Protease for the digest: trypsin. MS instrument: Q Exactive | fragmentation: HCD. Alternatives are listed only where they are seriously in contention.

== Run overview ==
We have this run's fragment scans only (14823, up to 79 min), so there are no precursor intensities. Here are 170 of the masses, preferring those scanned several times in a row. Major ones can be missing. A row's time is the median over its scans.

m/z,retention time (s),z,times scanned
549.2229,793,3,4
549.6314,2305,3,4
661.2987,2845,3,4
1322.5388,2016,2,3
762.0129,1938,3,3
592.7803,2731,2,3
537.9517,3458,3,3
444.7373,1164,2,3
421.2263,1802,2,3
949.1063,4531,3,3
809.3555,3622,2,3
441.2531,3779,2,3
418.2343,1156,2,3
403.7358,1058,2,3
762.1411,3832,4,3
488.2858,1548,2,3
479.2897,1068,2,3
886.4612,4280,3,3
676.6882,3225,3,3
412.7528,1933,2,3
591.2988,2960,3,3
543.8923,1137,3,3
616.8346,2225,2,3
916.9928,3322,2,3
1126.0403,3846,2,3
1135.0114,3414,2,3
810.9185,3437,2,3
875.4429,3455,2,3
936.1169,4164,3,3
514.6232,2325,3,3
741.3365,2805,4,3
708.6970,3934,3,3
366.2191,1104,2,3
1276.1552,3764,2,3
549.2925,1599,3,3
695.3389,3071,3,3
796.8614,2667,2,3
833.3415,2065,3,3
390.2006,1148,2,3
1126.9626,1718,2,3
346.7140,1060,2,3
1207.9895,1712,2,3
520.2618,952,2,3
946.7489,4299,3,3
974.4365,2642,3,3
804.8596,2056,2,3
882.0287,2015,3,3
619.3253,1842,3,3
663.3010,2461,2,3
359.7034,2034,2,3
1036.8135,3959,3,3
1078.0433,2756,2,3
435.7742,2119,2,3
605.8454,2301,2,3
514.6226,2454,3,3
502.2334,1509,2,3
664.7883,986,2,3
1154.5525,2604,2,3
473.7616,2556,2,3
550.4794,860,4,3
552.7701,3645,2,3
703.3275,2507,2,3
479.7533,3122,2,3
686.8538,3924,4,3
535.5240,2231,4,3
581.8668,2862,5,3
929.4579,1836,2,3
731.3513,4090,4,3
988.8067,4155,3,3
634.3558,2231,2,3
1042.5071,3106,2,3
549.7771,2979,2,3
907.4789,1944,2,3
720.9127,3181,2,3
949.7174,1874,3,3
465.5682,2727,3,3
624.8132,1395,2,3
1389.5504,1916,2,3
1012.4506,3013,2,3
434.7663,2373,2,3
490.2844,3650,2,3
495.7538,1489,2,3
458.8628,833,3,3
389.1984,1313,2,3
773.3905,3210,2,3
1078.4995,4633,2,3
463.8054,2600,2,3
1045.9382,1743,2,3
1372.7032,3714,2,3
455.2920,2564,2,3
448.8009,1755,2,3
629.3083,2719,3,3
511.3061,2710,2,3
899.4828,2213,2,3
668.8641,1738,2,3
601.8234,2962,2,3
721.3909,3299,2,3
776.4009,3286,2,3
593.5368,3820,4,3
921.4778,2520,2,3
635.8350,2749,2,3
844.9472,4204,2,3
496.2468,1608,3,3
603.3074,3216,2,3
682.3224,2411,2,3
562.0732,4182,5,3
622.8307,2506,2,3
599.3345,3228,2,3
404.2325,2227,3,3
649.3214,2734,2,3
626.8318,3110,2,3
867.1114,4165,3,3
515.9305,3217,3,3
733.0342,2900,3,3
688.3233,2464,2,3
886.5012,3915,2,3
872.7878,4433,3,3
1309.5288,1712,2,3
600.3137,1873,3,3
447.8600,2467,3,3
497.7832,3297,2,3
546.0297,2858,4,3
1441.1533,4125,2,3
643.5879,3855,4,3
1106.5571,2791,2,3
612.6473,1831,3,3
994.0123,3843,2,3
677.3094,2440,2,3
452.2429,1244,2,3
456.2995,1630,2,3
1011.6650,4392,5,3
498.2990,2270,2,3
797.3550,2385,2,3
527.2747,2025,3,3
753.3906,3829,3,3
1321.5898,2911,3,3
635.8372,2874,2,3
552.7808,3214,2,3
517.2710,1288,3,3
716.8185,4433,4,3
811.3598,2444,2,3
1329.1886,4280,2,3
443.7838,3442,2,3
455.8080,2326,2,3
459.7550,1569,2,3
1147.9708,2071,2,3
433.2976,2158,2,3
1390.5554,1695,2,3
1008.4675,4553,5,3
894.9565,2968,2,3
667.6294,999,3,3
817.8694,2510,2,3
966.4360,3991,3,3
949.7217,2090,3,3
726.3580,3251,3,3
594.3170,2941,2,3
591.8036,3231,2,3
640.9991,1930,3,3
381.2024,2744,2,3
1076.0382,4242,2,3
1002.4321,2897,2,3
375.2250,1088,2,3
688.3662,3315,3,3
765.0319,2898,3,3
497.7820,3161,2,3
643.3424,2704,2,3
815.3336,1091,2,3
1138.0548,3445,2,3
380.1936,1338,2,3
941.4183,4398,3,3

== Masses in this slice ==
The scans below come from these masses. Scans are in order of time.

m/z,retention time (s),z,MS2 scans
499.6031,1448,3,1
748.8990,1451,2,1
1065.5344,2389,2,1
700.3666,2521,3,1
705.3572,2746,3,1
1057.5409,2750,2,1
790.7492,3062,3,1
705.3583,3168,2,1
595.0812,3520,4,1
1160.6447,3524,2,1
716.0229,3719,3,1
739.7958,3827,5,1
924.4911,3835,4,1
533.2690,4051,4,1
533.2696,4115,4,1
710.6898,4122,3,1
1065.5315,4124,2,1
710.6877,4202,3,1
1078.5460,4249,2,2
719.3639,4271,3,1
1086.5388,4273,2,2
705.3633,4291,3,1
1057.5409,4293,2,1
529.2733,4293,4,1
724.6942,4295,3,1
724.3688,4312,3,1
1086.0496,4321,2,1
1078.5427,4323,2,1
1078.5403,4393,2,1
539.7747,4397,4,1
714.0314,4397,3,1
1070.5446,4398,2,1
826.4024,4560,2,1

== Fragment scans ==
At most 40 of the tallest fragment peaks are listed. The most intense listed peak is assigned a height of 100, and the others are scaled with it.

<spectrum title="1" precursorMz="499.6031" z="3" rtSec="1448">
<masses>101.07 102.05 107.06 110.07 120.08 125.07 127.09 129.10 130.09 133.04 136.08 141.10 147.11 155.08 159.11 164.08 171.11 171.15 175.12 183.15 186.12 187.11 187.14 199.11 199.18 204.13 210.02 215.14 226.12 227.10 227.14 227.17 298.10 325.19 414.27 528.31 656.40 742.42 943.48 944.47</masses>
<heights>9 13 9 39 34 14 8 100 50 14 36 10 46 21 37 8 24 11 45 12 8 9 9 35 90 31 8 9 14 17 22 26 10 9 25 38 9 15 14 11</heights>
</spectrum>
Ions assigned: y1 (147.11); y2 (204.13); y6 (528.31); y7 (656.40); y10 (943.48); b2 (227.17); y1-H2O (129.10); y1-NH3 (130.09); y2-H2O (186.12); y2-NH3 (187.11); a2 (199.18); int. PGA (226.12); int. PGAV (325.19); imm E (102.05)
Leading candidate: LITPEGDDKPGAVGK (90%)

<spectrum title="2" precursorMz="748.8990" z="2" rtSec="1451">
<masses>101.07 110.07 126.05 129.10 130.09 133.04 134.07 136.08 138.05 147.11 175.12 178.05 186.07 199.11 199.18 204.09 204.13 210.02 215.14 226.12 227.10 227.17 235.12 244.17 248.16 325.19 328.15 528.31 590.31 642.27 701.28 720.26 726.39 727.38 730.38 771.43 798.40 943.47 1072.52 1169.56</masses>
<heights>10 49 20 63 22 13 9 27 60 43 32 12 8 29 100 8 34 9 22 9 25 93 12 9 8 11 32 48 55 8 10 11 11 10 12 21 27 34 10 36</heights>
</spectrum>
The same neutral mass as scan 1, in a different charge state and at about the same time. Shared peaks include scan 1's b2, y1, y2, y6 and y10.
Ions assigned: y1 (147.11); y2 (204.13); y6 (528.31); y8 (771.43); y10 (943.47); y11 (1072.52); y12 (1169.56); b2 (227.17); y1-H2O (129.10); y1-NH3 (130.09); a2 (199.18); int. TP (199.11); int. IT (215.14); int. PGA (226.12); int. PE (227.10); int. PGAV (325.19); int. TPE (328.15); int. PEGDDK (642.27)
Leading candidate: LITPEGDDKPGAVGK (99%)

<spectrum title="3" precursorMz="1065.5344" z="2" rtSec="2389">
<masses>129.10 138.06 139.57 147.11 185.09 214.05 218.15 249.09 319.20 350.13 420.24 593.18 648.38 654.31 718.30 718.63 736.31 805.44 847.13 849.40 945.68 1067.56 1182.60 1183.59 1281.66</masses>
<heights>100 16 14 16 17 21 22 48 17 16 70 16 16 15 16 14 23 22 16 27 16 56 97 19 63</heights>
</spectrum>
Ions assigned: y1 (147.11); y2 (218.15); y3 (319.20); y4 (420.24); y8 (805.44); y10 (1067.56); y11 (1182.60); y12 (1281.66); b2 (249.09); b3 (350.13); b6 (736.31); b7 (849.40); y1-H2O (129.10); b2-CH4SO (185.09); b6-H2O (718.30); b11-H2O++ (654.31)
Leading candidate: TM[+15.9949]TEKEIVDYVASQVTTAK (99%)

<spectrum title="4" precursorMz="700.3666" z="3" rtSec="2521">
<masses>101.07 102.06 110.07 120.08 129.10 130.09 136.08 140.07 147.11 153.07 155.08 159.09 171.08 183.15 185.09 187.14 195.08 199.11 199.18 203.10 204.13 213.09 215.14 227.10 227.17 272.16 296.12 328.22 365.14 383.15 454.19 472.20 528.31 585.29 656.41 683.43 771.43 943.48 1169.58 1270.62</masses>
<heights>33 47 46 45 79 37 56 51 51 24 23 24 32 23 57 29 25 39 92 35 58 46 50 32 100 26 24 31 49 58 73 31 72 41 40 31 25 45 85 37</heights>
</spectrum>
Relative to scan 1, this peptide measures about 602.29 Da heavier. Shared peaks include scan 1's y1, y2, y6, y7 and y10.
Ions assigned: y1 (147.11); y2 (204.13); y6 (528.31); y7 (656.41); y8 (771.43); y10 (943.48); y12 (1169.58); y12++ (585.29); y13 (1270.62); y1-H2O (129.10); y1-NH3 (130.09); b2-H2O (213.09); b5-H2O (472.20); a1 (102.06); a2 (203.10); int. SAI (272.16); int. LIT (328.22)
Leading candidate: ETTSAILITPEGDDKPGAVGK (90%)

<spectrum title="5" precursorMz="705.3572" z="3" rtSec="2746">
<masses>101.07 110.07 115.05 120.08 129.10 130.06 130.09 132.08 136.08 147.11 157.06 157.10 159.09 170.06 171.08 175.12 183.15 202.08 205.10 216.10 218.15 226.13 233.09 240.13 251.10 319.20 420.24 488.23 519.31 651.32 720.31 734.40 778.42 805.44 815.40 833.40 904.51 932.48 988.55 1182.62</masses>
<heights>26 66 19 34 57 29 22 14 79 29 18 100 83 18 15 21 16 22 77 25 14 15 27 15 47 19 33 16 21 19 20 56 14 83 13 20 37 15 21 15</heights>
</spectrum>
Compared with scan 3, the neutral mass is about 16.00 Da lighter. The peaks in common include that scan's y1, y2, y3, y4 and y8. Moved by the same mass: that scan's b2 to 233.09, b6 to 720.31, b7 to 833.40.
Ions assigned: y1 (147.11); y2 (218.15); y3 (319.20); y4 (420.24); y5 (519.31); y7 (734.40); y8 (805.44); y9 (904.51); b2 (233.09); b6 (720.31); b7 (833.40); b8 (932.48); y1-H2O (129.10); y1-NH3 (130.09); b7-H2O (815.40); a2 (205.10); int. SQ (216.10); int. TEKE (488.23); imm Q (101.07); imm Y (136.08)
Leading candidate: TMTEKEIVDYVASQVTTAK (99%)

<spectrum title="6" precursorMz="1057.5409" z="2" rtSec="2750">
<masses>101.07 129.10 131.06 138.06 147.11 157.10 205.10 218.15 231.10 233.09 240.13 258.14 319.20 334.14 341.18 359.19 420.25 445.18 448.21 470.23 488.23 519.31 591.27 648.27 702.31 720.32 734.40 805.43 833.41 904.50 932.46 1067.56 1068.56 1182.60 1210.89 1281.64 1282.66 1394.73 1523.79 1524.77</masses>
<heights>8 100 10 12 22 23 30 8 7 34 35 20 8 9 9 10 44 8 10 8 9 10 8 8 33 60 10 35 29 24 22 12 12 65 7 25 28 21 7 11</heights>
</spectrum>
The same neutral mass as scan 5, in a different charge state and at about the same time. Shared peaks include that scan's y1, y2, y3, y4, y5, y7, y8 and y9.
Ions assigned: y1 (147.11); y2 (218.15); y3 (319.20); y4 (420.25); y5 (519.31); y7 (734.40); y8 (805.43); y9 (904.50); y10 (1067.56); y11 (1182.60); y13 (1394.73); y14 (1523.79); b2 (233.09); b3 (334.14); b5 (591.27); b6 (720.32); b7 (833.41); b8 (932.46); y1-H2O (129.10); b4-H2O (445.18); b6-H2O (702.31); a2 (205.10); int. TE (231.10); int. EK-H2O (240.13); int. EK (258.14); int. TEK-H2O (341.18); int. TEK (359.19); int. TEKE (488.23); imm Q (101.07); y10 iso1 (1068.56)
Leading candidate: TMTEKEIVDYVASQVTTAK (99%)

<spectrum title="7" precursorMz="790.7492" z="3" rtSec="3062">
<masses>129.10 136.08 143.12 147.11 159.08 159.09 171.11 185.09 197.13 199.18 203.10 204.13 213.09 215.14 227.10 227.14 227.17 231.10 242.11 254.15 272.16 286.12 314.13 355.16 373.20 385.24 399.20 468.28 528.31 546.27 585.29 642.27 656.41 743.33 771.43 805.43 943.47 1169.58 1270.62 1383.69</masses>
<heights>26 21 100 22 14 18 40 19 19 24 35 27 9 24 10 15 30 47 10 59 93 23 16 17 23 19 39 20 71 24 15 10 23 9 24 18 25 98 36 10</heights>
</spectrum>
Against scan 4, this peptide measures about 271.15 Da heavier. The peaks in common include scan 4's y2, y6, y7, y8, y10, y12, y12++ and y13.
Ions assigned: y1 (147.11); y2 (204.13); y6 (528.31); y7 (656.41); y8 (771.43); y10 (943.47); y12 (1169.58); y12++ (585.29); y13 (1270.62); y14 (1383.69); y16++ (805.43); b2 (171.11); b3 (272.16); y1-H2O (129.10); b3-H2O (254.15); a2 (143.12); int. SA (159.08); int. TT-H2O (185.09); int. LT-H2O (197.13); int. IL-CO (199.18); int. TT (203.10); int. TE-H2O (213.09); int. LT (215.14); int. PE (227.10); int. IL (227.17); int. TE (231.10); int. TSAI (373.20); int. SAIL (385.24); int. PEGDDK (642.27)
Leading candidate: GLTETTSAILITPEGDDKPGAVGK (99%)

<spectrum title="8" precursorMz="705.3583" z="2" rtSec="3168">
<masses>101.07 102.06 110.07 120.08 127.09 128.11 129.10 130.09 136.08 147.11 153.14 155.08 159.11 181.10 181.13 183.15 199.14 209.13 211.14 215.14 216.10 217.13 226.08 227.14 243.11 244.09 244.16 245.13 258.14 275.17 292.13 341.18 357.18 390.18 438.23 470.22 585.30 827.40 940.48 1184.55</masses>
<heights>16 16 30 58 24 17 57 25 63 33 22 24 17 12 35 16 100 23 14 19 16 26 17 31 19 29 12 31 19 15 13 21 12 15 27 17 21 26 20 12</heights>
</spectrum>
Ions assigned: y1 (147.11); y2 (275.17); y3 (438.23); y4 (585.30); y6 (827.40); y7 (940.48); b2 (227.14); b3 (341.18); b4 (470.22); y1-H2O (129.10); y1-NH3 (130.09); y2-NH3 (258.14); b2-H2O (209.13); a2 (199.14); int. NE-CO (216.10); int. NE-H2O (226.08); int. NQ (243.11); int. NE (244.09); int. YQ (292.13); int. LNE (357.18); int. NQF (390.18); imm Q (101.07); imm E (102.06); imm F (120.08); imm Y (136.08)
Leading candidate: [+42.0106]-ALNEINQFYQK (90%)

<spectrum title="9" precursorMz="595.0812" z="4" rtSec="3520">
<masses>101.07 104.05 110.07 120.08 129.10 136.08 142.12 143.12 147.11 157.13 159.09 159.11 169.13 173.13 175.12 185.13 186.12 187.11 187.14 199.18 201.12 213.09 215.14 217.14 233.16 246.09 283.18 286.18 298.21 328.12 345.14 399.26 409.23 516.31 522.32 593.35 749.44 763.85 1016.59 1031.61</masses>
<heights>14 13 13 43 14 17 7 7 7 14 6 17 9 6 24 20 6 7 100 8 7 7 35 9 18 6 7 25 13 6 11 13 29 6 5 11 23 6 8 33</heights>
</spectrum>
Ions assigned: y1 (175.12); y3 (409.23); y4 (522.32); y5 (593.35); y7 (749.44); y9 (1031.61); y9++ (516.31); b2 (215.14); b3 (286.18); b4 (399.26); a2 (187.14); int. IA-CO (157.13); int. IA (185.13); int. MN (246.09); int. PK[+57.0215] (283.18); int. IAL (298.21); imm M (104.05); imm H (110.07)
Leading candidate: TIALIMNSSGSTGLPK[+57.0215]GVALPHR (40%) or another sequence or form (60%)

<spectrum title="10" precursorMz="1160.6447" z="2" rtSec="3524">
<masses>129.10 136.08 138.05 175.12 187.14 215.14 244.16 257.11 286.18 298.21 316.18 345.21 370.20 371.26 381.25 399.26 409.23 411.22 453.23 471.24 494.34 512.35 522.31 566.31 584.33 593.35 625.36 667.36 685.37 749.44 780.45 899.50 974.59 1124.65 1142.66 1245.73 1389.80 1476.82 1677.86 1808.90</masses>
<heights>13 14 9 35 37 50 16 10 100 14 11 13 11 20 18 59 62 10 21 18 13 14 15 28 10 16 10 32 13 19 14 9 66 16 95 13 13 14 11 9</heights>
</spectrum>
Ions assigned: y1 (175.12); y3 (409.23); y4 (522.31); y5 (593.35); y7 (749.44); y9 (974.59); y14 (1389.80); y15 (1476.82); b2 (215.14); b3 (286.18); b4 (399.26); b4-H2O (381.25); b5-H2O (494.34); a2 (187.14); a4 (371.26); int. IAL (298.21)
Leading candidate: TIALIMNSSGSTGLPKGVALPHR (99%)

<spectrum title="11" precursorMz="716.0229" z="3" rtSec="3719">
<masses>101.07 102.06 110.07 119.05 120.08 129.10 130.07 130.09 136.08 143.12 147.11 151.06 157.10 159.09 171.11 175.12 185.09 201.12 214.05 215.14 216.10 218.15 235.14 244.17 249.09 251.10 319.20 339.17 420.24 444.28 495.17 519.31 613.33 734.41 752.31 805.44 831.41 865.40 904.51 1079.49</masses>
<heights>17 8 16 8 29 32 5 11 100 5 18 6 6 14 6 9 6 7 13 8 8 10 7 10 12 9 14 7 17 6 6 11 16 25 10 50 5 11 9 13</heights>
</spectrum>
Relative to scan 6, this peptide measures about 31.98 Da heavier. Shared peaks include that scan's y1, y2, y3, y4, y5, y7, y8 and y9. Shifted by that mass: scan 6's b6 to 752.31, b7 to 865.40.
Ions assigned: y1 (147.11); y2 (218.15); y3 (319.20); y4 (420.24); y5 (519.31); y7 (734.41); y8 (805.44); y9 (904.51); b4 (495.17); b6 (752.31); b7 (865.40); b9 (1079.49); y1-H2O (129.10); y1-NH3 (130.09); y2-NH3 (201.12); int. VA-CO (143.12); int. VA (171.11); int. SQ (216.10); imm Q (101.07); imm E (102.06); imm Y (136.08)
Leading candidate: TM[+31.9898]TEKEIVDYVASQVTTAK (85%) or another sequence or form (15%)

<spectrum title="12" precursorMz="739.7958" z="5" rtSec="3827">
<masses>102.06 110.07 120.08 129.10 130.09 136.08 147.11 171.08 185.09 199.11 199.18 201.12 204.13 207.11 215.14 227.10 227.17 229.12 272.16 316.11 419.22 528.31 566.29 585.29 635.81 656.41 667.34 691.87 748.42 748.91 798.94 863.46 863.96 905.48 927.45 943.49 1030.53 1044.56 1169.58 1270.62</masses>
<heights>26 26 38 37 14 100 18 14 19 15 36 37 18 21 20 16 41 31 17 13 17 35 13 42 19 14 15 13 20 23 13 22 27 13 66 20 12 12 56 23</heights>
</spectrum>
Relative to scan 7, this peptide measures about 1324.72 Da heavier. Shared peaks include scan 7's y1, y2, y6, y7, y10, y12, y12++ and y13.
Ions assigned: y1 (147.11); y2 (204.13); y6 (528.31); y7 (656.41); y10 (943.49); y12 (1169.58); y12++ (585.29); y13 (1270.62); y13++ (635.81); y15++ (748.91); b12++ (691.87); b13++ (748.42); b14++ (798.94); b15++ (863.46); y1-H2O (129.10); y1-NH3 (130.09); b16-NH3++ (905.48); int. TP (199.11); int. IL-CO (199.18); int. LT (215.14); int. PE (227.10); int. IL (227.17); int. GLT (272.16); imm E (102.06); imm H (110.07); imm F (120.08); imm Y (136.08); b15++ iso1 (863.96)
Leading candidate: RFHLPGIRQGYGLTETTSAILITPEGDDKPGAVGK (90%)

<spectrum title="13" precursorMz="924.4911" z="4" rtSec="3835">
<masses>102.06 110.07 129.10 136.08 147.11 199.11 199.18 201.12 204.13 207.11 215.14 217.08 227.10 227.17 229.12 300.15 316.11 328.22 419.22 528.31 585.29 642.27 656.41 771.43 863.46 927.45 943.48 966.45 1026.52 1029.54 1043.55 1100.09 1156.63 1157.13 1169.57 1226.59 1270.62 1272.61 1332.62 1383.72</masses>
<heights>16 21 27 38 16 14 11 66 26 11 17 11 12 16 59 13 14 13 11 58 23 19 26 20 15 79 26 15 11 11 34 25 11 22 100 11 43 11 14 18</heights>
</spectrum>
The same neutral mass as scan 12, at another charge and at about the same time. The peaks in common include scan 12's y1, y2, y6, y7, y10, y12, y12++ and y13.
Ions assigned: y1 (147.11); y2 (204.13); y6 (528.31); y7 (656.41); y8 (771.43); y10 (943.48); y12 (1169.57); y12++ (585.29); y13 (1270.62); y14 (1383.72); y23++ (1157.13); b15++ (863.46); b19++ (1043.55); b20++ (1100.09); b21++ (1156.63); y1-H2O (129.10); int. TP (199.11); int. IL-CO (199.18); int. LT (215.14); int. PE (227.10); int. IL (227.17); int. LIT (328.22); int. PEGDDK (642.27); imm E (102.06); imm H (110.07); imm Y (136.08)
Leading candidate: RFHLPGIRQGYGLTETTSAILITPEGDDKPGAVGK (90%)

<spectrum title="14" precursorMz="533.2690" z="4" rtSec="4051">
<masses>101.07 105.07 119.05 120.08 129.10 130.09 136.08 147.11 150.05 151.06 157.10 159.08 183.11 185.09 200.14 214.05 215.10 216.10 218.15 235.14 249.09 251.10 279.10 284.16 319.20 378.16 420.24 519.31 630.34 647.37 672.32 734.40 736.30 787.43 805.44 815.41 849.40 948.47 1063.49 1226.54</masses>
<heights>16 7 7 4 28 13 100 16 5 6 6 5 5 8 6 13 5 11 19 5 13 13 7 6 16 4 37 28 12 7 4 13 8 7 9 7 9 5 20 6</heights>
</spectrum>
Same neutral mass as scan 3, at another charge, but 28 min later. Shared peaks include that scan's b2, b7, y1, y2, y3, y4 and y8.
Ions assigned: y1 (147.11); y2 (218.15); y3 (319.20); y4 (420.24); y5 (519.31); y6 (647.37); y7 (734.40); y8 (805.44); b2 (249.09); b7 (849.40); b8 (948.47); b9 (1063.49); y1-H2O (129.10); y1-NH3 (130.09); y2-H2O (200.14); y6-NH3 (630.34); y8-H2O (787.43); b2-CH4SO (185.09); b6-CH4SO (672.32); int. AS (159.08); int. VD (215.10); int. SQ (216.10); int. DY-CO (251.10); int. DY (279.10); int. VDY (378.16); imm Q (101.07); imm Y (136.08)
Leading candidate: TM[+15.9949]TEKEIVDYVASQVTTAK (99%)

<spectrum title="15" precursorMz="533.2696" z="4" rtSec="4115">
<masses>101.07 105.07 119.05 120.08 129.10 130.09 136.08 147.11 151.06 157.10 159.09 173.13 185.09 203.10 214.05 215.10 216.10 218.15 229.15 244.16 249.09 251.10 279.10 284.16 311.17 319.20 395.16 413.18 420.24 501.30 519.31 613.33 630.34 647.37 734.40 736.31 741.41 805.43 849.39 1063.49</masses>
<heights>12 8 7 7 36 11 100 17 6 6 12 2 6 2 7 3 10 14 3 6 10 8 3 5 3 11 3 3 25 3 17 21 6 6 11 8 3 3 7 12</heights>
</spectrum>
Same precursor as scan 14. The peaks in common include scan 14's y1, y2, y3, y4, y5, y6, y7 and y8.
Ions assigned: y1 (147.11); y2 (218.15); y3 (319.20); y4 (420.24); y5 (519.31); y6 (647.37); y7 (734.40); y8 (805.43); b2 (249.09); b6 (736.31); b7 (849.39); b9 (1063.49); y1-H2O (129.10); y1-NH3 (130.09); y5-H2O (501.30); y6-NH3 (630.34); b2-CH4SO (185.09); int. TT (203.10); int. VD (215.10); int. SQ (216.10); int. DY-CO (251.10); int. DY (279.10); imm Q (101.07); imm Y (136.08)
Leading candidate: TM[+15.9949]TEKEIVDYVASQVTTAK (99%)

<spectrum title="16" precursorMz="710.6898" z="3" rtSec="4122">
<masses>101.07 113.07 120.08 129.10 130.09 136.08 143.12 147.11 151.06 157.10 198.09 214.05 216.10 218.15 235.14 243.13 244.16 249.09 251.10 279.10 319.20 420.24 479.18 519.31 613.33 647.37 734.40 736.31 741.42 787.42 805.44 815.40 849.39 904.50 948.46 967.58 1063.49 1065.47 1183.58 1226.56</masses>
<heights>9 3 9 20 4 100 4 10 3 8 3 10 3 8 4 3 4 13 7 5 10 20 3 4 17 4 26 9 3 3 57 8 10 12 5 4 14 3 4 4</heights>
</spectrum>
Same neutral mass as scan 14, at another charge. Recurring here: scan 14's y1, y2, y3, y4, y5, y6, y7 and y8.
Ions assigned: y1 (147.11); y2 (218.15); y3 (319.20); y4 (420.24); y5 (519.31); y6 (647.37); y7 (734.40); y8 (805.44); y9 (904.50); b2 (249.09); b4 (479.18); b6 (736.31); b7 (849.39); b8 (948.46); b9 (1063.49); b10 (1226.56); y1-H2O (129.10); y1-NH3 (130.09); y8-H2O (787.42); int. SQ-H2O (198.09); int. SQ (216.10); int. EI (243.13); int. DY-CO (251.10); int. DY (279.10); imm Q (101.07); imm Y (136.08)
Leading candidate: TM[+15.9949]TEKEIVDYVASQVTTAK (99%)

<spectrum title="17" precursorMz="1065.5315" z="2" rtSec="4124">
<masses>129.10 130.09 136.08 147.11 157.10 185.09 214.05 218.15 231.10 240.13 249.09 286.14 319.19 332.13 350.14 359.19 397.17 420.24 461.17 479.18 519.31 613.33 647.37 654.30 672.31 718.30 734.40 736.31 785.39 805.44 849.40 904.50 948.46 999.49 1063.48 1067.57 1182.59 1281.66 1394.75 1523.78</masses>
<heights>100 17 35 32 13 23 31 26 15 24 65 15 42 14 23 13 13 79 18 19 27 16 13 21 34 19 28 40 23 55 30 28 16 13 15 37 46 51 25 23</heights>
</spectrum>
Same neutral mass as scan 15, in a different charge state and at about the same time. Recurring here: that scan's y1, y2, y3, y4, y5, y6, y7 and y8.
Ions assigned: y1 (147.11); y2 (218.15); y3 (319.19); y4 (420.24); y5 (519.31); y6 (647.37); y7 (734.40); y8 (805.44); y9 (904.50); y10 (1067.57); y11 (1182.59); y12 (1281.66); y13 (1394.75); y14 (1523.78); b2 (249.09); b3 (350.14); b4 (479.18); b6 (736.31); b7 (849.40); b8 (948.46); y1-H2O (129.10); y1-NH3 (130.09); b2-CH4SO (185.09); b3-CH4SO (286.14); b3-H2O (332.13); b4-H2O (461.17); b6-CH4SO (672.31); b6-H2O (718.30); b7-CH4SO (785.39); b9-CH4SO (999.49); b11-H2O++ (654.30); int. TE (231.10); int. TEK (359.19); imm Y (136.08)
Leading candidate: TM[+15.9949]TEKEIVDYVASQVTTAK (99%)

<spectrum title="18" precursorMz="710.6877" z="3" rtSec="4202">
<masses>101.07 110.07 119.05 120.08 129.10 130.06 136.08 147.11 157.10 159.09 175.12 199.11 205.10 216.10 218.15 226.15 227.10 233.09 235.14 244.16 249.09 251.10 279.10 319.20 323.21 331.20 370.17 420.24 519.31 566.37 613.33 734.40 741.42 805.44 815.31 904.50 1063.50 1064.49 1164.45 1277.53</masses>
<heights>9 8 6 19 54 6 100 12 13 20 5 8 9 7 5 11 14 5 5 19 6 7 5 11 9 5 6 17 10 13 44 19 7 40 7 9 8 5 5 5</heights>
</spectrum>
The same neutral mass as scan 14, in a different charge state, but 3 min later. Shared peaks include scan 14's b9, y1, y2, y3, y4, y5, y7 and y8.
Ions assigned: y1 (147.11); y2 (218.15); y3 (319.20); y4 (420.24); y5 (519.31); y7 (734.40); y8 (805.44); y9 (904.50); b2 (249.09); b9 (1063.50); y1-H2O (129.10); int. SQ (216.10); int. DY-CO (251.10); int. DY (279.10); imm Q (101.07); imm Y (136.08)
Leading candidate: TM[+15.9949]TEKEIVDYVASQVTTAK (90%)

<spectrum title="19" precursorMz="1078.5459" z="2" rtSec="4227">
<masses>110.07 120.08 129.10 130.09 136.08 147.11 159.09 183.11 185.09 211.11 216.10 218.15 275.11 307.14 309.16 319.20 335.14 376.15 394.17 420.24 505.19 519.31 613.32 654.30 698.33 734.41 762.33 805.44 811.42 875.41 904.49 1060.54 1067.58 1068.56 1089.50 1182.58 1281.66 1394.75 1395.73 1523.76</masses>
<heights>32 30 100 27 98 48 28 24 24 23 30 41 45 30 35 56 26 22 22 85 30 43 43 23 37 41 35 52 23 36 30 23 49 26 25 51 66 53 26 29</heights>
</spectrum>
Relative to scan 3, the neutral mass is about 26.02 Da heavier. Recurring here: that scan's y1, y2, y3, y4, y8, y10, y11 and y12. Shifted by that mass: scan 3's b3 to 376.15, b6 to 762.33, b7 to 875.41.
Ions assigned: y1 (147.11); y2 (218.15); y3 (319.20); y4 (420.24); y5 (519.31); y7 (734.41); y8 (805.44); y9 (904.49); y10 (1067.58); y11 (1182.58); y12 (1281.66); y13 (1394.75); b2 (275.11); b3 (376.15); b4 (505.19); b6 (762.33); b7 (875.41); b9 (1089.50); y1-H2O (129.10); y1-NH3 (130.09); b2-CH4SO (211.11); b6-CH4SO (698.33); b7-CH4SO (811.42); int. SQ (216.10); imm Y (136.08)
Leading candidate: [+26.0157]-TM[+15.9949]TEKEIVDYVASQVTTAK (85%) or another sequence or form (15%)

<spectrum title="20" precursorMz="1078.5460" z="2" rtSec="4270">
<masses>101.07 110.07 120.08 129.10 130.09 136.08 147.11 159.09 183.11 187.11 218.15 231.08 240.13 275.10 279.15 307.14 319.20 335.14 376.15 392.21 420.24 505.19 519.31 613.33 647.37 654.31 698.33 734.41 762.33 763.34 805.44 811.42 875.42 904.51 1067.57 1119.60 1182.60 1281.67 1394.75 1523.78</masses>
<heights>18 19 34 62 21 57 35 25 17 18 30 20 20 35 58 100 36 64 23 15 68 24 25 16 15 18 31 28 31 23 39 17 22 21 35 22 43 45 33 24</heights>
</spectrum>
The same precursor as scan 19. The peaks in common include scan 19's y5, y7, y8, y9, y10, y11, y12 and y13.
Ions assigned: y1 (147.11); y2 (218.15); y3 (319.20); y4 (420.24); y5 (519.31); y6 (647.37); y7 (734.41); y8 (805.44); y9 (904.51); y10 (1067.57); y11 (1182.60); y12 (1281.67); y13 (1394.75); y14 (1523.78); b2 (275.10); b3 (376.15); b4 (505.19); b6 (762.33); b7 (875.42); y1-H2O (129.10); y1-NH3 (130.09); b6-CH4SO (698.33); b7-CH4SO (811.42); imm Q (101.07); imm Y (136.08)
Leading candidate: [+26.0157]-TM[+15.9949]TEKEIVDYVASQVTTAK (90%)

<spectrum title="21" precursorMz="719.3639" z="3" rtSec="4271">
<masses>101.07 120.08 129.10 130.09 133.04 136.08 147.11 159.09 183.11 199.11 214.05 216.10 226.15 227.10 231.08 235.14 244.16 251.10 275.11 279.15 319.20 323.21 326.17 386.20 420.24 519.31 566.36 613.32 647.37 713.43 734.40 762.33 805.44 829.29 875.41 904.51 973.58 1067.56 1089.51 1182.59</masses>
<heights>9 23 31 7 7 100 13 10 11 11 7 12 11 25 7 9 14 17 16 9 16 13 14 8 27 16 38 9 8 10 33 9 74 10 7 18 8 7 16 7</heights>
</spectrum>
Relative to scan 6, the neutral mass is about 42.00 Da heavier. Recurring here: that scan's y3, y4, y5, y7, y8, y9, y10 and y11. Moved by the same mass: that scan's b2 to 275.11, b6 to 762.33, b7 to 875.41.
Ions assigned: y1 (147.11); y3 (319.20); y4 (420.24); y5 (519.31); y6 (647.37); y7 (734.40); y8 (805.44); y9 (904.51); y10 (1067.56); y11 (1182.59); b2 (275.11); b6 (762.33); b7 (875.41); b9 (1089.51); y1-H2O (129.10); y1-NH3 (130.09); int. SQ (216.10); int. VASQ (386.20); imm Q (101.07); imm Y (136.08)
Leading candidate: [+42.0106]-TMTEKEIVDYVASQVTTAK (85%) or another sequence or form (15%)

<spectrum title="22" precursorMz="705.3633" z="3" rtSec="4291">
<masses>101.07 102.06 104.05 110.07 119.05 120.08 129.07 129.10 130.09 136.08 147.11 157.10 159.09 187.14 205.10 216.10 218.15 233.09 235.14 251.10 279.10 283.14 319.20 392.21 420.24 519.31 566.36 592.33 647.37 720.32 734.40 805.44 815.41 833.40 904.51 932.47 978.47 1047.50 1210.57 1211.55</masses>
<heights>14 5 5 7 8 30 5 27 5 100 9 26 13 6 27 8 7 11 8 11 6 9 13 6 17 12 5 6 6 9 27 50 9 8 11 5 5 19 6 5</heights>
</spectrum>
The same neutral mass as scan 6, in a different charge state, but 26 min later. Shared peaks include that scan's y1, y2, y3, y4, y5, y7, y8 and y9.
Ions assigned: y1 (147.11); y2 (218.15); y3 (319.20); y4 (420.24); y5 (519.31); y6 (647.37); y7 (734.40); y8 (805.44); y9 (904.51); b2 (233.09); b6 (720.32); b7 (833.40); b8 (932.47); b9 (1047.50); b10 (1210.57); y1-H2O (129.10); y1-NH3 (130.09); a2 (205.10); int. SQ (216.10); int. DY-CO (251.10); int. DY (279.10); imm Q (101.07); imm E (102.06); imm M (104.05); imm Y (136.08)
Leading candidate: TMTEKEIVDYVASQVTTAK (99%)

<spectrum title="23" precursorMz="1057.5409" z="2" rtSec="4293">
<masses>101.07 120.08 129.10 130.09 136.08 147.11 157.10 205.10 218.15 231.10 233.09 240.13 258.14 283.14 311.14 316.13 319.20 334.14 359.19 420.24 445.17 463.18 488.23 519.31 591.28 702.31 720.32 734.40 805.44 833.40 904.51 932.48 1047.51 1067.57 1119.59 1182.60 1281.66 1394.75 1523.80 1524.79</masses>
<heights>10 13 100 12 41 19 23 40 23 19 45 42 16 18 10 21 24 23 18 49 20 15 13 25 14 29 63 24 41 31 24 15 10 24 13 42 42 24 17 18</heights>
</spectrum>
Same precursor as scan 6, but 26 min later. Shared peaks include that scan's y5, y7, y8, y9, y10, y11, y13 and y14.
Ions assigned: y1 (147.11); y2 (218.15); y3 (319.20); y4 (420.24); y5 (519.31); y7 (734.40); y8 (805.44); y9 (904.51); y10 (1067.57); y11 (1182.60); y12 (1281.66); y13 (1394.75); y14 (1523.80); b2 (233.09); b3 (334.14); b4 (463.18); b5 (591.28); b6 (720.32); b7 (833.40); b8 (932.48); b9 (1047.51); y1-H2O (129.10); y1-NH3 (130.09); b3-H2O (316.13); b4-H2O (445.17); b6-H2O (702.31); a2 (205.10); int. TE (231.10); int. EK-H2O (240.13); int. EK (258.14); int. TEK (359.19); int. TEKE (488.23); imm Q (101.07); imm Y (136.08); y14 iso1 (1524.79)
Leading candidate: TMTEKEIVDYVASQVTTAK (99%)

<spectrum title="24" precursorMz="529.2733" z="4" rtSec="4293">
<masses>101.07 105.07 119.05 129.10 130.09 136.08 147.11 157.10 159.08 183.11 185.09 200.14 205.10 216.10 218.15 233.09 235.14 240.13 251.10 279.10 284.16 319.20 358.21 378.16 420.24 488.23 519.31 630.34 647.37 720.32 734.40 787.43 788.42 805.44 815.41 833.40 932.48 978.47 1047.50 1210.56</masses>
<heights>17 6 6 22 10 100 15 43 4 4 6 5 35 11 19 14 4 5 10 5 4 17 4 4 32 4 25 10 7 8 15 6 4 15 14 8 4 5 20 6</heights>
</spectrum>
Same neutral mass as scan 6, in a different charge state, but 26 min later. The peaks in common include scan 6's b8, y1, y2, y3, y4, y5, y7 and y8.
Ions assigned: y1 (147.11); y2 (218.15); y3 (319.20); y4 (420.24); y5 (519.31); y6 (647.37); y7 (734.40); y8 (805.44); b2 (233.09); b6 (720.32); b7 (833.40); b8 (932.48); b9 (1047.50); b10 (1210.56); y1-H2O (129.10); y1-NH3 (130.09); y2-H2O (200.14); y6-NH3 (630.34); y8-H2O (787.43); y8-NH3 (788.42); a2 (205.10); int. AS (159.08); int. SQ (216.10); int. DY-CO (251.10); int. DY (279.10); int. VDY (378.16); int. TEKE (488.23); imm Q (101.07); imm Y (136.08)
Leading candidate: TMTEKEIVDYVASQVTTAK (99%)

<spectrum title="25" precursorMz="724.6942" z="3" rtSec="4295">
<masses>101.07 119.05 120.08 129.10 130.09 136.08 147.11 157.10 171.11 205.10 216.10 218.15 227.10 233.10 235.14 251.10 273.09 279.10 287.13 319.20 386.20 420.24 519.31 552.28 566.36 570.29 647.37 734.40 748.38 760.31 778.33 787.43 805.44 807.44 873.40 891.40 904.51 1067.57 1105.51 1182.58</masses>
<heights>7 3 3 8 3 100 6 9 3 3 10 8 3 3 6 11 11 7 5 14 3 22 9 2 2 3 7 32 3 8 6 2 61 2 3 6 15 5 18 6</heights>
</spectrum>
Relative to scan 21, this peptide measures about 15.99 Da heavier. Recurring here: scan 21's y3, y4, y5, y6, y7, y8, y9 and y10. Moved by the same mass: scan 21's b6 to 778.33, b7 to 891.40, b9 to 1105.51.
Ions assigned: y1 (147.11); y2 (218.15); y3 (319.20); y4 (420.24); y5 (519.31); y6 (647.37); y7 (734.40); y8 (805.44); y9 (904.51); y10 (1067.57); b6 (778.33); b7 (891.40); b9 (1105.51); y1-H2O (129.10); y1-NH3 (130.09); y8-H2O (787.43); b2-CH4SO (227.10); b2-H2O (273.09); b6-H2O (760.31); b7-H2O (873.40); int. VA (171.11); int. SQ (216.10); int. DY-CO (251.10); int. DY (279.10); int. ASQ (287.13); int. VASQ (386.20); imm Q (101.07); imm Y (136.08)
Leading candidate: [+42.0106]-TM[+15.9949]TEKEIVDYVASQVTTAK (85%) or another sequence or form (15%)

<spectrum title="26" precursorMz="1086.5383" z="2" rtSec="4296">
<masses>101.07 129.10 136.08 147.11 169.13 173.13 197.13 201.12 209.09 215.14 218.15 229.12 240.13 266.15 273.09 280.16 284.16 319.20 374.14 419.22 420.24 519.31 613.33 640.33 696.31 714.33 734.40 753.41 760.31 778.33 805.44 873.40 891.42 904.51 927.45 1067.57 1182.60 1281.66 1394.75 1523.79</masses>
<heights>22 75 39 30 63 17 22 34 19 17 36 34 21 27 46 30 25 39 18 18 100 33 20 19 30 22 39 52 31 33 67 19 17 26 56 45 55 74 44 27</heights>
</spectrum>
The same neutral mass as scan 25, at another charge and at about the same time. Shared peaks include scan 25's y2, y3, y4, y5, y7, y8, y9 and y10.
Ions assigned: y1 (147.11); y2 (218.15); y3 (319.20); y4 (420.24); y5 (519.31); y7 (734.40); y8 (805.44); y9 (904.51); y10 (1067.57); y11 (1182.60); y12 (1281.66); y13 (1394.75); y14 (1523.79); b6 (778.33); b7 (891.42); y1-H2O (129.10); y2-NH3 (201.12); b2-H2O (273.09); b3-H2O (374.14); b6-CH4SO (714.33); b6-H2O (760.31); b7-H2O (873.40); imm Q (101.07); imm Y (136.08)
Leading candidate: [+42.0106]-TM[+15.9949]TEKEIVDYVASQVTTAK (90%)

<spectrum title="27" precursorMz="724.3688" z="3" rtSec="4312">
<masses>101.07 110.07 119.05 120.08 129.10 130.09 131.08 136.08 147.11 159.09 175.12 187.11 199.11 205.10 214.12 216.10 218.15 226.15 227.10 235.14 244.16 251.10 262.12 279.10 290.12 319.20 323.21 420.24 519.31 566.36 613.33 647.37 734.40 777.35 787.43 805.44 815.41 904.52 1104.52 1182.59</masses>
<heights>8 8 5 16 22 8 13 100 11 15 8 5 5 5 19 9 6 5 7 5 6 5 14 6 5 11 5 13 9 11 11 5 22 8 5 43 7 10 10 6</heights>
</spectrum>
Against scan 22, the neutral mass is about 57.02 Da heavier. Shared peaks include that scan's y2, y3, y4, y5, y6, y7, y8 and y9. Shifted by that mass: that scan's b2 to 290.12, b6 to 777.35, b9 to 1104.52.
Ions assigned: y1 (147.11); y2 (218.15); y3 (319.20); y4 (420.24); y5 (519.31); y6 (647.37); y7 (734.40); y8 (805.44); y9 (904.52); y11 (1182.59); b2 (290.12); b6 (777.35); b9 (1104.52); y1-H2O (129.10); y1-NH3 (130.09); y8-H2O (787.43); a1 (131.08); a2 (262.12); int. SQ (216.10); int. DY-CO (251.10); int. DY (279.10); imm Q (101.07); imm Y (136.08)
Leading candidate: [+57.0215]-TMTEKEIVDYVASQVTTAK (70%) or another sequence or form (30%)

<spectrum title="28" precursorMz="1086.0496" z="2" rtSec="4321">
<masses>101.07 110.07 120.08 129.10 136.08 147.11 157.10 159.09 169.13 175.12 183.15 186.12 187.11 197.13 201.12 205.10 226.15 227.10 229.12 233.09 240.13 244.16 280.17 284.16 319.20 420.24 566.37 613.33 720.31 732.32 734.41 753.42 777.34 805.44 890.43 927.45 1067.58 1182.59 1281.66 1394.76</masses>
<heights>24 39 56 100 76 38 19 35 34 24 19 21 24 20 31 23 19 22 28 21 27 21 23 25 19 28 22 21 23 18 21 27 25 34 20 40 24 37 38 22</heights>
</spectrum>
Ions assigned: y1 (147.11); y3 (319.20); y4 (420.24); y7 (734.41); y8 (805.44); y10 (1067.58); y11 (1182.59); y12 (1281.66); y13 (1394.76); b2 (233.09); b6 (777.34); b7 (890.43); y1-H2O (129.10); y2-NH3 (201.12); a2 (205.10); imm Q (101.07); imm Y (136.08)
Leading candidate: TMTEK[+57.0215]EIVDYVASQVTTAK (45%) or TMTE[+57.0215]KEIVDYVASQVTTAK (15%) or TMTEKE[+57.0215]IVDYVASQVTTAK (10%) or another sequence or form (30%)
The peaks do not settle the modification site.

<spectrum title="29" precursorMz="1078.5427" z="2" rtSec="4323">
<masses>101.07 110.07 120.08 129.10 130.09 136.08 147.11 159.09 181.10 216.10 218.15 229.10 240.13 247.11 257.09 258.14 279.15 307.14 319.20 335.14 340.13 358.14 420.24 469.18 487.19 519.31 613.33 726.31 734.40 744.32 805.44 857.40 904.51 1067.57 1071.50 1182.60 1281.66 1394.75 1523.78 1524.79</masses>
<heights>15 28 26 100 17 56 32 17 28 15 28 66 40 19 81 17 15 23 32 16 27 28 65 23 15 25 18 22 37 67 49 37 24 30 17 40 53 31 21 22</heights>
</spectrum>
The same neutral mass as scan 21, in a different charge state. Shared peaks include that scan's y3, y4, y5, y7, y8, y9, y10 and y11.
Ions assigned: y1 (147.11); y2 (218.15); y3 (319.20); y4 (420.24); y5 (519.31); y7 (734.40); y8 (805.44); y9 (904.51); y10 (1067.57); y11 (1182.60); y12 (1281.66); y13 (1394.75); y14 (1523.78); y1-H2O (129.10); y1-NH3 (130.09); b2-H2O (257.09); b3-H2O (358.14); b4-H2O (487.19); b6-H2O (744.32); b7-H2O (857.40); b9-H2O (1071.50); a2 (247.11); int. SQ (216.10); int. EK-H2O (240.13); int. EK (258.14); imm Q (101.07); imm Y (136.08); y14 iso1 (1524.79)
Leading candidate: [+42.0106]-TMTEKEIVDYVASQVTTAK (90%)

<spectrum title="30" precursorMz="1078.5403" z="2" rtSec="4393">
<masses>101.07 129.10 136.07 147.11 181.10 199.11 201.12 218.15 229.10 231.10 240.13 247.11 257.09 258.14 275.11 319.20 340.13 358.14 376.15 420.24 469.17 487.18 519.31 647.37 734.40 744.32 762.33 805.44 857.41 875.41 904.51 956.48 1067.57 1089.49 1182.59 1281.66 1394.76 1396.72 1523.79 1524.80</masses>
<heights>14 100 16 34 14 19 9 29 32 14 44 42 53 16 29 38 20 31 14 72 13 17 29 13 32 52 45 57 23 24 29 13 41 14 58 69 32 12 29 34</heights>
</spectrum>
The same neutral mass as scan 21, in a different charge state, but 2 min later. Recurring here: scan 21's y4, y5, y6, y7, y8, y9, y10 and y11.
Ions assigned: y1 (147.11); y2 (218.15); y3 (319.20); y4 (420.24); y5 (519.31); y6 (647.37); y7 (734.40); y8 (805.44); y9 (904.51); y10 (1067.57); y11 (1182.59); y12 (1281.66); y13 (1394.76); y14 (1523.79); b2 (275.11); b3 (376.15); b6 (762.33); b7 (875.41); y1-H2O (129.10); y2-NH3 (201.12); b2-H2O (257.09); b3-H2O (358.14); b4-H2O (487.18); b6-H2O (744.32); b7-H2O (857.41); b8-H2O (956.48); a2 (247.11); int. TE (231.10); int. EK-H2O (240.13); int. EK (258.14); imm Q (101.07); imm Y (136.07); y14 iso1 (1524.80)
Leading candidate: [+42.0106]-TMTEKEIVDYVASQVTTAK (90%)

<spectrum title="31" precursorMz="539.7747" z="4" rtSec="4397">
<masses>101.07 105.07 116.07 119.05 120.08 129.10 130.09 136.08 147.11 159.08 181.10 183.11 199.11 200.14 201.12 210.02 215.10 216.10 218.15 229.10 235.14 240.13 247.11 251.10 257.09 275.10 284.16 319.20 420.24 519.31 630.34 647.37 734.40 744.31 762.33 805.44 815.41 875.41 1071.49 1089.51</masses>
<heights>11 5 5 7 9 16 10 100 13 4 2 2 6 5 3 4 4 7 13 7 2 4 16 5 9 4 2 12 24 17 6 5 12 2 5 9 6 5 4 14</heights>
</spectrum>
Same neutral mass as scan 21, at another charge, but 2 min later. Shared peaks include scan 21's b9, y1, y3, y4, y5, y6, y7 and y8.
Ions assigned: y1 (147.11); y2 (218.15); y3 (319.20); y4 (420.24); y5 (519.31); y6 (647.37); y7 (734.40); y8 (805.44); b2 (275.10); b6 (762.33); b7 (875.41); b9 (1089.51); y1-H2O (129.10); y1-NH3 (130.09); y2-H2O (200.14); y2-NH3 (201.12); y6-NH3 (630.34); b2-H2O (257.09); b6-H2O (744.31); a1 (116.07); a2 (247.11); int. AS (159.08); int. VD (215.10); int. SQ (216.10); imm Q (101.07); imm Y (136.08)
Leading candidate: [+42.0106]-TMTEKEIVDYVASQVTTAK (90%)

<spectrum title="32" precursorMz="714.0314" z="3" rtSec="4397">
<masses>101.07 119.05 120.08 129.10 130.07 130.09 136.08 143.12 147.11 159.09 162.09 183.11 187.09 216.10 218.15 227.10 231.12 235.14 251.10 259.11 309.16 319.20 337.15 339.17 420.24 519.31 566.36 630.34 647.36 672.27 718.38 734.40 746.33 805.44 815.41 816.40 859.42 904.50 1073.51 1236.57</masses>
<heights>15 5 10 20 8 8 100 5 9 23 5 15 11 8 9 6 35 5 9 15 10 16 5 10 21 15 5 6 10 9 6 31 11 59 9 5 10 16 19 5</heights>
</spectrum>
Against scan 19, the neutral mass is about 16.00 Da lighter. Recurring here: that scan's y1, y2, y3, y4, y5, y7, y8 and y9. Moved by the same mass: that scan's b6 to 746.33, b7 to 859.42, b9 to 1073.51.
Ions assigned: y1 (147.11); y2 (218.15); y3 (319.20); y4 (420.24); y5 (519.31); y6 (647.36); y7 (734.40); y8 (805.44); y9 (904.50); b2 (259.11); b6 (746.33); b7 (859.42); b9 (1073.51); b10 (1236.57); y1-H2O (129.10); y1-NH3 (130.09); y6-NH3 (630.34); a2 (231.12); int. SQ (216.10); imm Q (101.07); imm Y (136.08)
Leading candidate: [+26.0157]-TMTEKEIVDYVASQVTTAK (85%) or another sequence or form (15%)

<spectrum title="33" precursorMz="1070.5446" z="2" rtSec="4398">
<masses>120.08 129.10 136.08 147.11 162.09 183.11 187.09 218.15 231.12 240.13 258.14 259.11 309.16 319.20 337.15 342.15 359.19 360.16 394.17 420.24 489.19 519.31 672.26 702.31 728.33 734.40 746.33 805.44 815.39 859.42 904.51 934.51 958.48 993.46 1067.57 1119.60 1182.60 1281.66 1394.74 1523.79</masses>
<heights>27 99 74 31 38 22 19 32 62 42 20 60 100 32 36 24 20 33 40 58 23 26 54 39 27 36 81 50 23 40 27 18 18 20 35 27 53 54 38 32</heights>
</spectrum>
The same neutral mass as scan 32, at another charge and at about the same time. Recurring here: that scan's y1, y2, y3, y4, y5, y7, y8 and y9.
Ions assigned: y1 (147.11); y2 (218.15); y3 (319.20); y4 (420.24); y5 (519.31); y7 (734.40); y8 (805.44); y9 (904.51); y10 (1067.57); y11 (1182.60); y12 (1281.66); y13 (1394.74); y14 (1523.79); b2 (259.11); b3 (360.16); b4 (489.19); b6 (746.33); b7 (859.42); b8 (958.48); y1-H2O (129.10); b3-H2O (342.15); b6-H2O (728.33); a2 (231.12); int. EK-H2O (240.13); int. EK (258.14); int. TEK (359.19); imm Y (136.08)
Leading candidate: [+26.0157]-TMTEKEIVDYVASQVTTAK (85%) or another sequence or form (15%)

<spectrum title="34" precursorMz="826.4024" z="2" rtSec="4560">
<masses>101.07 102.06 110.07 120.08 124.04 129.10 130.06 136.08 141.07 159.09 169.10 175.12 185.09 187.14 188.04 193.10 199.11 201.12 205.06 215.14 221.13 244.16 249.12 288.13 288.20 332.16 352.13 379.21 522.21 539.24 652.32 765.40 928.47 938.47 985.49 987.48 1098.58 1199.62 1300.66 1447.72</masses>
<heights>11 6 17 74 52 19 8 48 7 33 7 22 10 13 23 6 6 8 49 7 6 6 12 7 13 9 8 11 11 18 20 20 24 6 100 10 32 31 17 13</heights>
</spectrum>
Ions assigned: y1 (175.12); y3 (379.21); y4 (539.24); y5 (652.32); y6 (765.40); y7 (928.47); y8 (985.49); y9 (1098.58); y10 (1199.62); y11 (1300.66); y12 (1447.72); b2 (205.06); b3 (352.13); y4-NH3 (522.21); b2-CH4SO (141.07); b3-CH4SO (288.13); int. TL-CO (187.14); int. TL (215.14); int. FT-CO (221.13); int. FT (249.12); imm F (120.08); imm Y (136.08)
Leading candidate: GM[+15.9949]FTTLGYLIC[+57.0215]GFR (99%)

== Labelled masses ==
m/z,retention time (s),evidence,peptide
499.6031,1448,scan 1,LITPEGDDKPGAVGK
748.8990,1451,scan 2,LITPEGDDKPGAVGK
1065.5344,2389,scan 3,TM[+15.9949]TEKEIVDYVASQVTTAK
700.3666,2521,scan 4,ETTSAILITPEGDDKPGAVGK
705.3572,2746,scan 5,TMTEKEIVDYVASQVTTAK
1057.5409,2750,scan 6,TMTEKEIVDYVASQVTTAK
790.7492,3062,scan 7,GLTETTSAILITPEGDDKPGAVGK
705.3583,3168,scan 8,[+42.0106]-ALNEINQFYQK
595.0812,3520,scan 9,TIALIMNSSGSTGLPK[+57.0215]GVALPHR (only a guess)
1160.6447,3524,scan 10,TIALIMNSSGSTGLPKGVALPHR
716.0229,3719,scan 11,TM[+31.9898]TEKEIVDYVASQVTTAK
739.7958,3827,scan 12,RFHLPGIRQGYGLTETTSAILITPEGDDKPGAVGK
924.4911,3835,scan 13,RFHLPGIRQGYGLTETTSAILITPEGDDKPGAVGK
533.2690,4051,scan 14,TM[+15.9949]TEKEIVDYVASQVTTAK
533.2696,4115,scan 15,TM[+15.9949]TEKEIVDYVASQVTTAK
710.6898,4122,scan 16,TM[+15.9949]TEKEIVDYVASQVTTAK
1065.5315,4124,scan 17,TM[+15.9949]TEKEIVDYVASQVTTAK
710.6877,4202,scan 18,TM[+15.9949]TEKEIVDYVASQVTTAK
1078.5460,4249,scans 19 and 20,[+26.0157]-TM[+15.9949]TEKEIVDYVASQVTTAK
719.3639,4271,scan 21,[+42.0106]-TMTEKEIVDYVASQVTTAK
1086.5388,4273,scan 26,[+42.0106]-TM[+15.9949]TEKEIVDYVASQVTTAK
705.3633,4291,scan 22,TMTEKEIVDYVASQVTTAK
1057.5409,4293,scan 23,TMTEKEIVDYVASQVTTAK
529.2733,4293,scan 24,TMTEKEIVDYVASQVTTAK
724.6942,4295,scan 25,[+42.0106]-TM[+15.9949]TEKEIVDYVASQVTTAK
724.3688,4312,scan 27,[+57.0215]-TMTEKEIVDYVASQVTTAK (uncertain)
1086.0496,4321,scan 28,TMTEK[+57.0215]EIVDYVASQVTTAK (only a guess)
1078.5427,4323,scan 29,[+42.0106]-TMTEKEIVDYVASQVTTAK
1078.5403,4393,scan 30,[+42.0106]-TMTEKEIVDYVASQVTTAK
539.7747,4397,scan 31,[+42.0106]-TMTEKEIVDYVASQVTTAK
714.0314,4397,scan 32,[+26.0157]-TMTEKEIVDYVASQVTTAK
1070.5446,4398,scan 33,[+26.0157]-TMTEKEIVDYVASQVTTAK
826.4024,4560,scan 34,GM[+15.9949]FTTLGYLIC[+57.0215]GFR